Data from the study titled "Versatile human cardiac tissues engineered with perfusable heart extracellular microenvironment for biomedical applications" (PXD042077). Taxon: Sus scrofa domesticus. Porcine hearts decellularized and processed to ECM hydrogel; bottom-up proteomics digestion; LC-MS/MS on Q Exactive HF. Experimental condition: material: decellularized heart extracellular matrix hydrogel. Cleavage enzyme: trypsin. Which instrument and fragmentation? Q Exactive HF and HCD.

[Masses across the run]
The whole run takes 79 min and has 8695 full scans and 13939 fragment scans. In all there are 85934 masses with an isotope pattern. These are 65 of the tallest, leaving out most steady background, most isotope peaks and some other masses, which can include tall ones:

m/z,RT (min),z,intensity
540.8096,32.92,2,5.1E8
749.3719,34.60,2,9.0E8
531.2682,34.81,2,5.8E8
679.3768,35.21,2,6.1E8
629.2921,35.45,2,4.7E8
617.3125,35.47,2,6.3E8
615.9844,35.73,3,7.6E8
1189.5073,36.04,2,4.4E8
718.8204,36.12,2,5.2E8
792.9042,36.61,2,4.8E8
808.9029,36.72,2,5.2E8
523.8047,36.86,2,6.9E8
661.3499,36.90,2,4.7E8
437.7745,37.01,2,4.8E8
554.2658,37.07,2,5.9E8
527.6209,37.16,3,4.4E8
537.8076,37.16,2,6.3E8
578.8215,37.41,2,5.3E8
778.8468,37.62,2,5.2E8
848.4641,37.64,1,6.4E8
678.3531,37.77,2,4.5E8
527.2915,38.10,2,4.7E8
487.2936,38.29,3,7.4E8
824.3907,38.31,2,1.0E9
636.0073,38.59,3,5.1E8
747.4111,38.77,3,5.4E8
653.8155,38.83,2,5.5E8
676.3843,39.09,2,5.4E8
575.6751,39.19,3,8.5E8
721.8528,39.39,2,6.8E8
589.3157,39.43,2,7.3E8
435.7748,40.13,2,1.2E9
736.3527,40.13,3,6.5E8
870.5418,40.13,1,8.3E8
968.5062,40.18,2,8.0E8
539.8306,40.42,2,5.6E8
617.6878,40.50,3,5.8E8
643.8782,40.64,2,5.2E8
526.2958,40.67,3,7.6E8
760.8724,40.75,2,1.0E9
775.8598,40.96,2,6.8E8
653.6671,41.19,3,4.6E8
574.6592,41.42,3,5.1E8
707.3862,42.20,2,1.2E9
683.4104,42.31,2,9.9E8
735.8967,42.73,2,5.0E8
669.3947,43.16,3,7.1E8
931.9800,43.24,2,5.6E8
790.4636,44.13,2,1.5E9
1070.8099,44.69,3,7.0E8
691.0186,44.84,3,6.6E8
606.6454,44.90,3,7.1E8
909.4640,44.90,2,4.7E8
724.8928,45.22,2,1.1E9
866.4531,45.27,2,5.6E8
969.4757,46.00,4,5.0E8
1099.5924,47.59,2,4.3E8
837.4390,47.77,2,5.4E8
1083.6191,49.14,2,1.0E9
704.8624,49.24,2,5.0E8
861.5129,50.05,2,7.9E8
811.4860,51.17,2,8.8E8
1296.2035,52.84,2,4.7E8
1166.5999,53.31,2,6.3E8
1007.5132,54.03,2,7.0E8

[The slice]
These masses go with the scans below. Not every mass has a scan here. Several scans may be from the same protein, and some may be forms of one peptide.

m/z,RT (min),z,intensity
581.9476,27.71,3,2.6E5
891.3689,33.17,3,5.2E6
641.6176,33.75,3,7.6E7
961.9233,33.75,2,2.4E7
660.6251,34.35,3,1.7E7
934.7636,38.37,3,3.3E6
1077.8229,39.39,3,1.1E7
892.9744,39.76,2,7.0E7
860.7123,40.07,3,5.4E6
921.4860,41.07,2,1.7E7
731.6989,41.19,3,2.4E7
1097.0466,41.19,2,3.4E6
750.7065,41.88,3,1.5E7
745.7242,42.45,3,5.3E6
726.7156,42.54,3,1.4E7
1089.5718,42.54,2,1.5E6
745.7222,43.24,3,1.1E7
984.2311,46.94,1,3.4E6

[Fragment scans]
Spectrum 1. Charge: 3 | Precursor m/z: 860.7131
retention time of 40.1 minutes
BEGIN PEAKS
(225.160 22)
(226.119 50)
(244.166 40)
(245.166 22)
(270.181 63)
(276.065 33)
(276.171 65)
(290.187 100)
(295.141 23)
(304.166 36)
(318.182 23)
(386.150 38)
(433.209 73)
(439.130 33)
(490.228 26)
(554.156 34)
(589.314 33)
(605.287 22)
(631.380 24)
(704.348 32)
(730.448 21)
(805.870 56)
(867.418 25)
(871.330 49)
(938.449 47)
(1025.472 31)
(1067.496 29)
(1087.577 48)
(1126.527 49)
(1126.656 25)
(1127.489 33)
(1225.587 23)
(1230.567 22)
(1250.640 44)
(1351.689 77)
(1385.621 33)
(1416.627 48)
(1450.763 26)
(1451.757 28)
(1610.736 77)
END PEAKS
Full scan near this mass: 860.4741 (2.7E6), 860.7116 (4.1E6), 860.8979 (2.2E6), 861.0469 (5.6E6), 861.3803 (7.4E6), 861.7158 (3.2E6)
Annotated peaks: 290.187 = a2, 1610.736 = y14, 433.209 = b3, 805.870 = y14++, 226.119 = int(PQ), 871.330 = b6, 1126.527 = y10, 938.449 = y8, 244.166 = y2, 386.150 = int(PQC[+57.0215]), 554.156 = int(DYC[+57.0215]D), 439.130 = int(DYC[+57.0215]), 276.065 = int(C[+57.0215]D), 1385.621 = y12, 589.314 = y5, 704.348 = y6, 1025.472 = y9, 318.182 = b2, 1225.587 = y11
Top hit: [+57.0215]-LFDYC[+57.0215]DVPQC[+57.0215]VTSSFDC[+57.0215]GKPK
Probability correct: 75%

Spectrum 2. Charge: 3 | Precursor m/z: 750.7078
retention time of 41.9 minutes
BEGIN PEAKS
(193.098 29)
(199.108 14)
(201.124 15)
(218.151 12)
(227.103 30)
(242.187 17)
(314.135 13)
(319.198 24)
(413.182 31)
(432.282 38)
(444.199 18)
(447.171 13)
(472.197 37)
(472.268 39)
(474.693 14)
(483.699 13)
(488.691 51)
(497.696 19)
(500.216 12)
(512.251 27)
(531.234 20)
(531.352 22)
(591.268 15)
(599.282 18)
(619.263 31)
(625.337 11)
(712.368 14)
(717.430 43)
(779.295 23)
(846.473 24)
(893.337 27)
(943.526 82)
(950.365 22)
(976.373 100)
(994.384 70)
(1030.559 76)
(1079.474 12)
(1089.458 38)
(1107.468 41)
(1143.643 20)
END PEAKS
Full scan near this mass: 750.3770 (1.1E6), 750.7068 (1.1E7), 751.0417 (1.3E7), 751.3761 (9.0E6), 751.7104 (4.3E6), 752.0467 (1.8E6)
Annotated peaks: 976.373 = b9-H2O, 943.526 = y8, 1030.559 = y9, 994.384 = b9, 488.691 = b9-H2O++, 717.430 = y6, 1107.468 = b10, 472.268 = y8++, 432.282 = y4, 1089.458 = b10-H2O, 472.197 = b4, 413.182 = int(PEW), 619.263 = b5, 227.103 = int(PE), 193.098 = a1, 893.337 = b8, 512.251 = int(PEWV), 846.473 = y7, 319.198 = y3, 779.295 = b6, 531.352 = y5, 1143.643 = y10, 497.696 = b9++, 444.199 = a4, 201.124 = y2-NH3, 591.268 = a5, 199.108 = int(PE-CO), 314.135 = int(SPE), 447.171 = b8++, 500.216 = int(SPEW), 1079.474 = a10, 218.151 = y2, 625.337 = int(PEWVL)
Top hit: [+57.0215]-YGGHFC[+57.0215]GGTLISPEWVLTAK
Probability correct: 70%
Close rivals: YGGH[+57.0215]FC[+57.0215]GGTLISPEWVLTAK [5%]
Positional isomers that this scan does not fully resolve.

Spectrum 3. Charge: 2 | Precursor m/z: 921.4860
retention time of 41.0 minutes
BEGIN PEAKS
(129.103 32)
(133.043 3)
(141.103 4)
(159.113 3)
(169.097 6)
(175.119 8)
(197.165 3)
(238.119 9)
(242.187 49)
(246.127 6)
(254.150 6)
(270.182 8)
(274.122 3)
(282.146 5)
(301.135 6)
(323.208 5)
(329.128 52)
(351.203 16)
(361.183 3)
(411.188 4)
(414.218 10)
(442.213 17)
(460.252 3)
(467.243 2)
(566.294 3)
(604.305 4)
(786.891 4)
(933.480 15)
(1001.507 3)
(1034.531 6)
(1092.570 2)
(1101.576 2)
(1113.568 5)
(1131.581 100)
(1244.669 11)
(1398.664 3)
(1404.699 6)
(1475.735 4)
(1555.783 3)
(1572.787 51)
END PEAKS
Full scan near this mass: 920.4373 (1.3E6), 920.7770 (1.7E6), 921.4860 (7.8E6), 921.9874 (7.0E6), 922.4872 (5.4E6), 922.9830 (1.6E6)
Annotated peaks: 1131.581 = y10, 329.128 = int(PAC[+57.0215]), 1572.787 = y14, 242.187 = a2, 129.103 = a1, 442.213 = int(IPAC[+57.0215]), 933.480 = y8, 1244.669 = y11, 270.182 = b2, 175.119 = y1, 1404.699 = y12, 169.097 = int(PA), 246.127 = int(C[+57.0215]L-CO), 1034.531 = y9, 1113.568 = y10-H2O, 786.891 = y14++, 1475.735 = y13, 141.103 = int(PA-CO), 133.043 = immonium C(cam), 460.252 = y4, 566.294 = y10++, 361.183 = y3, 274.122 = int(C[+57.0215]L), 467.243 = y8++
Top hit: [+57.0215]-VIPAC[+57.0215]LPTPNYVVADR
Probability correct: 65%

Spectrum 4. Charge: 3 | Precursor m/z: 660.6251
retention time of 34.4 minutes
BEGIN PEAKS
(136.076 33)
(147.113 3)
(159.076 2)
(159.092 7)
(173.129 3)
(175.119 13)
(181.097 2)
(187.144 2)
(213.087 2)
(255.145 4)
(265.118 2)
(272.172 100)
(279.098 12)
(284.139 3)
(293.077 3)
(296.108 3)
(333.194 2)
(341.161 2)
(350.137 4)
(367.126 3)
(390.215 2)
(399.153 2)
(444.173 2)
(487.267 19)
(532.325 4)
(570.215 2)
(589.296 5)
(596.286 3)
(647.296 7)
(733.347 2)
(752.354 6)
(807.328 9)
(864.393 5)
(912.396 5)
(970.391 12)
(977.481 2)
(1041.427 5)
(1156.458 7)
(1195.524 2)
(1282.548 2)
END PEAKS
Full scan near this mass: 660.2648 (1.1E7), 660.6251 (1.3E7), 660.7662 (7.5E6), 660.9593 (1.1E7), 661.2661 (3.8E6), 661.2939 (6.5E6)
Annotated peaks: 272.172 = y2, 136.076 = immonium Y, 175.119 = y1, 159.092 = immonium W, 752.354 = y6, 912.396 = y7, 864.393 = b8-H2O, 589.296 = y5, 255.145 = y2-NH3, 284.139 = int(PW), 367.126 = b3-NH3, 1195.524 = y9, 399.153 = int(PDAD), 213.087 = int(PD), 444.173 = int(PWC[+57.0215]), 265.118 = int(YT), 570.215 = b5, 1282.548 = y10
Top hit: [+57.0215]-NPDADKSPWC[+57.0215]YTTDPR
Probability correct: 70%

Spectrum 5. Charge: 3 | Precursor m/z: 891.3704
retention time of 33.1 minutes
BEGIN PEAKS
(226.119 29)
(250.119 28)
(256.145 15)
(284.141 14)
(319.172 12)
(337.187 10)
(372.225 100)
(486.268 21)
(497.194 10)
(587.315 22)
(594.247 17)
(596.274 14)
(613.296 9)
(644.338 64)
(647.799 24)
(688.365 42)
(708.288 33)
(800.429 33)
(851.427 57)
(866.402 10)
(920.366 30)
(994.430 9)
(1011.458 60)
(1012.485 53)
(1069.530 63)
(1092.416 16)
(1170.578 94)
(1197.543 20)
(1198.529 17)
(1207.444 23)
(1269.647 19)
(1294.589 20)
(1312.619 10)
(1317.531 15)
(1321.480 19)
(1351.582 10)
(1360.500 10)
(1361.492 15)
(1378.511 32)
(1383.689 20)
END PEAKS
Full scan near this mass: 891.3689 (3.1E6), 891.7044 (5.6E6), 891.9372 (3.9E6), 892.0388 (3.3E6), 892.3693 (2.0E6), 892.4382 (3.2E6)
Annotated peaks: 372.225 = y3, 1011.458 = y8, 851.427 = y7, 688.365 = y6, 708.288 = b5, 1378.511 = b12, 920.366 = b7, 226.119 = int(PQ), 250.119 = a2, 647.799 = y10++, 1207.444 = b10, 587.315 = y5, 486.268 = y4, 1294.589 = y10, 1197.543 = y9, 1321.480 = b11, 594.247 = b4, 1092.416 = b9, 256.145 = int(PW-CO), 1361.492 = b12-NH3, 284.141 = int(PW), 1360.500 = b12-H2O, 994.430 = y8-NH3
Top hit: NYC[+57.0215]RNPDGDDNGPWC[+57.0215]YTTNPQK
Probability correct: 99%

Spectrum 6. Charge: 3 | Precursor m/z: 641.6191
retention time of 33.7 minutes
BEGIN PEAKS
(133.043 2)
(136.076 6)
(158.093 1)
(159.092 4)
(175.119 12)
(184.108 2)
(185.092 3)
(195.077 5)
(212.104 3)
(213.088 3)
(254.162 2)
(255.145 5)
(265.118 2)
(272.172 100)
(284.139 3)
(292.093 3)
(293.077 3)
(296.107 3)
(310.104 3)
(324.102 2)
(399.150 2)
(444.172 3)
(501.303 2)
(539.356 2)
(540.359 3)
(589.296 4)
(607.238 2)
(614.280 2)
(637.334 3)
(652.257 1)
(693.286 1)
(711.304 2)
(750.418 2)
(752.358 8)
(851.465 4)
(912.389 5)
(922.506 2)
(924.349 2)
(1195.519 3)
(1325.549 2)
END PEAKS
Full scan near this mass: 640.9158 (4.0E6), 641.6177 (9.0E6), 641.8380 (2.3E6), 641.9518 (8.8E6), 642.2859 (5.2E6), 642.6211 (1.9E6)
Annotated peaks: 272.172 = y2, 175.119 = y1, 752.358 = y6, 136.076 = immonium Y, 195.077 = b2-NH3, 255.145 = y2-NH3, 912.389 = y7, 159.092 = immonium W, 589.296 = y5, 212.104 = b2, 296.107 = int(C[+57.0215]Y-CO), 284.139 = int(PW), 444.172 = int(PWC[+57.0215]), 213.088 = int(PD), 185.092 = int(SP), 310.104 = b3-NH3, 1195.519 = y9, 133.043 = immonium C(cam), 399.150 = int(PDAD), 254.162 = y2-H2O, 607.238 = int(PWC[+57.0215]Y), 184.108 = a2, 324.102 = int(C[+57.0215]Y), 614.280 = int(PDADKS), 265.118 = int(YT), 158.093 = y1-NH3
Top hit: NPDADKSPWC[+57.0215]YTTDPR
Probability correct: 90%
Another precursor seems to contribute: ATSTATLYVEAR [z=2] - 637.334 = y5, 750.418 = y6, 851.465 = y7, 922.506 = y8

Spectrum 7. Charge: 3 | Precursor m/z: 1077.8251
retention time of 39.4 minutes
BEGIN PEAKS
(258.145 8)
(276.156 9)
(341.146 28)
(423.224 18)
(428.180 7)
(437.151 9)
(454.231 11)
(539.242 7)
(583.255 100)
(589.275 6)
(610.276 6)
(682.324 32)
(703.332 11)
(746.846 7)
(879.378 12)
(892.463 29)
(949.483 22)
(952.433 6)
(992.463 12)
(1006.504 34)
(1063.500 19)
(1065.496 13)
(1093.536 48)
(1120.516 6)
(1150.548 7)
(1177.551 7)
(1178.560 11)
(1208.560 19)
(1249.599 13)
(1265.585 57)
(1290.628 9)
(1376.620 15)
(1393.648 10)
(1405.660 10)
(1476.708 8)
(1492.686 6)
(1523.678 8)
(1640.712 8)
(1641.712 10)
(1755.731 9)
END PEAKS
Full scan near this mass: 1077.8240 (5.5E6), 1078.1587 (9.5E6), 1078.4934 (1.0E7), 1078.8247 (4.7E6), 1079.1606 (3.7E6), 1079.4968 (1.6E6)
Annotated peaks: 583.255 = y4, 1265.585 = y12, 1093.536 = y10, 1006.504 = y9, 682.324 = y5, 892.463 = y7, 341.146 = int(PNE), 949.483 = y8, 1208.560 = y11, 423.224 = y3, 1376.620 = y13-NH3, 1249.599 = b12, 1178.560 = b11, 454.231 = int(PNEL), 1393.648 = y13, 1641.712 = y15 isotope, 276.156 = y2, 1755.731 = y16, 437.151 = int(C[+57.0215]FE), 1640.712 = y15, 258.145 = y2-H2O, 428.180 = int(SPNE)
Top hit: VSPNELC[+57.0215]AGHLAGGIDSC[+57.0215]QGDSGGPLVC[+57.0215]FEK
Probability correct: 99%

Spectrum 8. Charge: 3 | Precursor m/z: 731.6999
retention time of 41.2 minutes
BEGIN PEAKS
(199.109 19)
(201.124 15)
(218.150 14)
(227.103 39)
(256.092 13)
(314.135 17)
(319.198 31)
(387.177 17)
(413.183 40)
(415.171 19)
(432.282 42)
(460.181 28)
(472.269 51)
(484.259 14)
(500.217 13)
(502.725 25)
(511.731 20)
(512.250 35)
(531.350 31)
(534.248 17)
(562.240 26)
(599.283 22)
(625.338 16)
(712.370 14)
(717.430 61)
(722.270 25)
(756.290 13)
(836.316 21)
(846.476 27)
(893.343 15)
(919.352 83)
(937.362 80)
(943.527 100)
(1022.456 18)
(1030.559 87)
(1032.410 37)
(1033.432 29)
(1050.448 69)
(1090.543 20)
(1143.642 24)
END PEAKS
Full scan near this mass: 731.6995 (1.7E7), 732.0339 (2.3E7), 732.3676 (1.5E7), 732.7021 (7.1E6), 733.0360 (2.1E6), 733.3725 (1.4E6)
Annotated peaks: 943.527 = y8, 1030.559 = y9, 919.352 = b9-H2O, 937.362 = b9, 1050.448 = b10, 717.430 = y6, 472.269 = y8++, 432.282 = y4, 413.183 = int(PEW), 227.103 = int(PE), 512.250 = int(PEWV), 319.198 = y3, 531.350 = y5, 460.181 = b9-H2O++, 846.476 = y7, 562.240 = b5, 722.270 = b6, 1143.642 = y10, 836.316 = b8, 415.171 = b4, 199.109 = int(PE-CO), 1022.456 = a10, 534.248 = a5, 387.177 = a4, 314.135 = int(SPE), 625.338 = int(PEWVL), 201.124 = y2-NH3, 218.150 = y2, 500.217 = int(SPEW)
Top hit: YGGHFC[+57.0215]GGTLISPEWVLTAK
Probability correct: 99%

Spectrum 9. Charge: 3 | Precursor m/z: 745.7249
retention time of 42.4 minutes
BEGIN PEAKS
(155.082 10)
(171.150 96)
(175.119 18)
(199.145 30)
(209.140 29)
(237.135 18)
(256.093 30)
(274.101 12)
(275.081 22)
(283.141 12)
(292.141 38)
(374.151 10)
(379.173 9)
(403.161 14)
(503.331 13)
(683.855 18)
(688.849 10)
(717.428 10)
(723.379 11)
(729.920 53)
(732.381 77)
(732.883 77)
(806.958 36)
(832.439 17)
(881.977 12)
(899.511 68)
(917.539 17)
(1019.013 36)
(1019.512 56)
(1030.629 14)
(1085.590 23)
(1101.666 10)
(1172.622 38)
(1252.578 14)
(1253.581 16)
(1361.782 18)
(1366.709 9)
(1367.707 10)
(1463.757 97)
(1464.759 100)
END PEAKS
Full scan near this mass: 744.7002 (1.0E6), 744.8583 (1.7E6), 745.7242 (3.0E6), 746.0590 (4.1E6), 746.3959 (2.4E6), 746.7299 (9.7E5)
Annotated peaks: 1464.759 = y11 isotope, 1463.757 = y11, 171.150 = a2, 732.883 = y11++ isotope, 732.381 = y11++, 899.511 = y7, 1019.512 = y17++ isotope, 292.141 = int(PH[+57.0215]), 1172.622 = y9, 1019.013 = y17++, 199.145 = b2, 1085.590 = y8, 275.081 = int(GGC[+57.0215]), 683.855 = y10++, 175.119 = y1, 832.439 = y13++, 881.977 = y14++, 723.379 = y11-H2O++, 1367.707 = y10 isotope, 374.151 = int(VGGC[+57.0215]), 1366.709 = y10, 379.173 = int(PH[+57.0215]S)
Top hit: VVGGC[+57.0215]VSIPH[+57.0215]SWPWQISLR
Probability correct: 90%

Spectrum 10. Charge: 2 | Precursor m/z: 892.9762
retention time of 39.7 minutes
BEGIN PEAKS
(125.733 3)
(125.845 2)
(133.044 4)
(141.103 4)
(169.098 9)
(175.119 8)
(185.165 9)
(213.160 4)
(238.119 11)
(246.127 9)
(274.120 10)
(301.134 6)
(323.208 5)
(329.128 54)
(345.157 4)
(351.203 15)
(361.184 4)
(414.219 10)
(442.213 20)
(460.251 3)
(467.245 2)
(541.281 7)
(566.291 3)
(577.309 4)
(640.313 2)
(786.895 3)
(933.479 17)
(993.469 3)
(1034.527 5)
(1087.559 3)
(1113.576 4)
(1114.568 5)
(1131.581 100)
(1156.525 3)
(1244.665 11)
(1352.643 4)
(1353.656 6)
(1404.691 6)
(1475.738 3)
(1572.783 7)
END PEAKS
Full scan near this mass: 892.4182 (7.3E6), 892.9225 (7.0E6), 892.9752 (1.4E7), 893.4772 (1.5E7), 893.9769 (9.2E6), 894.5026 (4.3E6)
Annotated peaks: 1131.581 = y10, 329.128 = int(PAC[+57.0215]), 442.213 = int(IPAC[+57.0215]), 933.479 = y8, 1244.665 = y11, 185.165 = a2, 169.098 = int(PA), 175.119 = y1, 1572.783 = y14, 541.281 = b5, 1404.691 = y12, 1034.527 = y9, 141.103 = int(PA-CO), 133.044 = immonium C(cam), 1113.576 = y10-H2O, 213.160 = b2, 361.184 = y3, 786.895 = y14++, 460.251 = y4, 566.291 = y10++, 1475.738 = y13, 640.313 = int(PAC[+57.0215]LPT), 467.245 = y8++
Top hit: VIPAC[+57.0215]LPTPNYVVADR
Probability correct: 99%
Another precursor seems to contribute: SWASPVYTEADGTFPR [z=2] - 274.120 = b2, 345.157 = b3, 577.309 = y5, 993.469 = y9, 1156.525 = y10, 1352.643 = y12

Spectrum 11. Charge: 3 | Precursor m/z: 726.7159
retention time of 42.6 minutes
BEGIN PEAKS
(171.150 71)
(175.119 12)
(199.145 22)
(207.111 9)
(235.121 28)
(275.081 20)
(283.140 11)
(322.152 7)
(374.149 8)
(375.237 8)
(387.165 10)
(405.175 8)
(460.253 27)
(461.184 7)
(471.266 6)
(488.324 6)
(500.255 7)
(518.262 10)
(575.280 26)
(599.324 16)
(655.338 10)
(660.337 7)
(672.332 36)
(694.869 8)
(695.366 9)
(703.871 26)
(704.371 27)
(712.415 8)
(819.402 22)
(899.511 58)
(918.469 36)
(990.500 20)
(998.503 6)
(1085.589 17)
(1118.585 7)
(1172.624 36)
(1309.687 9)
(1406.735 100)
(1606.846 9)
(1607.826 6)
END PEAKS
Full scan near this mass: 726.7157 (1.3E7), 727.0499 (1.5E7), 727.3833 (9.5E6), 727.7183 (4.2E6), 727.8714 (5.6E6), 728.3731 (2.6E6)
Against scan 9, this peptide measures about 57.03 Da lighter. Recurring here: that scan's b2, y1, y7, y8 and y9. Moved by the same mass, divided by the ion's charge: that scan's y10 to 1309.687, y10++ to 655.338, y11 to 1406.735, y11++ to 703.871, y17++ to 990.500.
Annotated peaks: 1406.735 = y11, 171.150 = a2, 899.511 = y7, 1172.624 = y9, 235.121 = int(PH), 704.371 = y11++ isotope, 703.871 = y11++, 199.145 = b2, 275.081 = int(GGC[+57.0215]), 990.500 = y17++, 1085.589 = y8, 175.119 = y1, 655.338 = y10++, 1309.687 = y10, 695.366 = y11-NH3++, 1606.846 = y13, 375.237 = y3, 694.869 = y11-H2O++, 374.149 = int(VGGC[+57.0215]), 322.152 = int(PHS), 488.324 = y4
Top hit: VVGGC[+57.0215]VSIPHSWPWQISLR
Probability correct: 99%

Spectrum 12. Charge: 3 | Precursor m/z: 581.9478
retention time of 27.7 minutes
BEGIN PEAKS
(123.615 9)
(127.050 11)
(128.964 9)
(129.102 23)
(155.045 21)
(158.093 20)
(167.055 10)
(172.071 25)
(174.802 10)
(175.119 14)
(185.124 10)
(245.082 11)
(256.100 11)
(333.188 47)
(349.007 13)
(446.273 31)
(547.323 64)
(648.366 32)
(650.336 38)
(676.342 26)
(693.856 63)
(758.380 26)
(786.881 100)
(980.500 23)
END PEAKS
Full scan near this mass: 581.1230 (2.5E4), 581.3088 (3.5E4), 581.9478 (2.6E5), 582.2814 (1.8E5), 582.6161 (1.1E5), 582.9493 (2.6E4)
Annotated peaks: 786.881 = y15++, 547.323 = y5, 693.856 = y13++, 333.188 = y3, 650.336 = y12++, 648.366 = y6, 446.273 = y4, 758.380 = y14++, 172.071 = b2, 980.500 = y10, 155.045 = b2-NH3, 158.093 = y1-NH3, 175.119 = y1
Top hit: GNGESYRGTSSTTITGR
Probability correct: 99%

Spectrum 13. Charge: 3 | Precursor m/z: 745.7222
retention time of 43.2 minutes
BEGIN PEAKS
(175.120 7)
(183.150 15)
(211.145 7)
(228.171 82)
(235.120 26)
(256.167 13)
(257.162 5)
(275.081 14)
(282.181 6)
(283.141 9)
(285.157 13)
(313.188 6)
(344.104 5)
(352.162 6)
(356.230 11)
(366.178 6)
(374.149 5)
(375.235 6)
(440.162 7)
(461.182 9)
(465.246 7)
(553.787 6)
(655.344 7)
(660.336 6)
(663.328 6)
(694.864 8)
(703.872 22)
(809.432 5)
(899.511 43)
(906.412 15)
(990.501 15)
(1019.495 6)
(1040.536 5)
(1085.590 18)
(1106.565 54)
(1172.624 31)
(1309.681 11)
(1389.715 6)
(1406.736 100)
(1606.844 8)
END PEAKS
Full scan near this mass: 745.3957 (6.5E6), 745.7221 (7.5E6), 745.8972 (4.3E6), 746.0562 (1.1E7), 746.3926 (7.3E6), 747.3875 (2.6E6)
Same precursor as scan 9. A modification may sit on another residue here, which would move the fragments between the two sites. The peaks in common include scan 9's y1, y7, y8 and y9.
Annotated peaks: 1406.736 = y11, 228.171 = a2, 899.511 = y7, 1172.624 = y9, 235.120 = int(PH), 703.872 = y11++, 1085.590 = y8, 990.501 = y17++, 183.150 = int(IP-CO), 275.081 = int(GGC[+57.0215]), 256.167 = b2, 1309.681 = y10, 1606.844 = y13, 694.864 = y11-H2O++, 211.145 = int(IP), 175.120 = y1, 655.344 = y10++, 1389.715 = y11-NH3, 375.235 = y3, 313.188 = b3, 374.149 = int(VGGC[+57.0215])
Top hit: [+57.0215]-VVGGC[+57.0215]VSIPHSWPWQISLR
Probability correct: 60%

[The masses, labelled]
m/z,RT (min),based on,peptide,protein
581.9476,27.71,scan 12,GNGESYRGTSSTTITGR,PLG
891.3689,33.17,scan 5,NYC[+57.0215]RNPDGDDNGPWC[+57.0215]YTTNPQK,PLG
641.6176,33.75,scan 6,NPDADKSPWC[+57.0215]YTTDPR,PLG
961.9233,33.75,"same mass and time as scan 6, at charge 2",NPDADKSPWC[+57.0215]YTTDPR,PLG
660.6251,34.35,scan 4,[+57.0215]-NPDADKSPWC[+57.0215]YTTDPR (uncertain),"PLG, if the peptide is right"
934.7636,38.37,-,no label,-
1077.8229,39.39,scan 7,VSPNELC[+57.0215]AGHLAGGIDSC[+57.0215]QGDSGGPLVC[+57.0215]FEK,PLG
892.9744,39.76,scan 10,VIPAC[+57.0215]LPTPNYVVADR,PLG
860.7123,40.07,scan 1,[+57.0215]-LFDYC[+57.0215]DVPQC[+57.0215]VTSSFDC[+57.0215]GKPK (uncertain),"PLG, if the peptide is right"
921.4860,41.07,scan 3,[+57.0215]-VIPAC[+57.0215]LPTPNYVVADR (uncertain),"PLG, if the peptide is right"
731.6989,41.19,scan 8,YGGHFC[+57.0215]GGTLISPEWVLTAK,PLG
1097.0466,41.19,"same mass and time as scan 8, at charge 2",YGGHFC[+57.0215]GGTLISPEWVLTAK,PLG
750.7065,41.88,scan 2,[+57.0215]-YGGHFC[+57.0215]GGTLISPEWVLTAK (uncertain),"PLG, if the peptide is right"
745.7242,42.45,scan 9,VVGGC[+57.0215]VSIPH[+57.0215]SWPWQISLR,PLG
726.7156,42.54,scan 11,VVGGC[+57.0215]VSIPHSWPWQISLR,PLG
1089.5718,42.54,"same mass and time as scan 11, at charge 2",VVGGC[+57.0215]VSIPHSWPWQISLR,PLG
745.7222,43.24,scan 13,[+57.0215]-VVGGC[+57.0215]VSIPHSWPWQISLR (uncertain),"PLG, if the peptide is right"
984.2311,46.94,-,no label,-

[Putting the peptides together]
- Scans 5, 6, 7, 8, 9, 10, 11 and 12: 7 peptides of Plasminogen (PLG, P06867). These scans cover residues 380-396, 428-443, 528-549, 580-598, 601-620, 680-695 and 738-768 of its 809 residues. Scans 1, 2, 3, 4 and 13 may belong here too.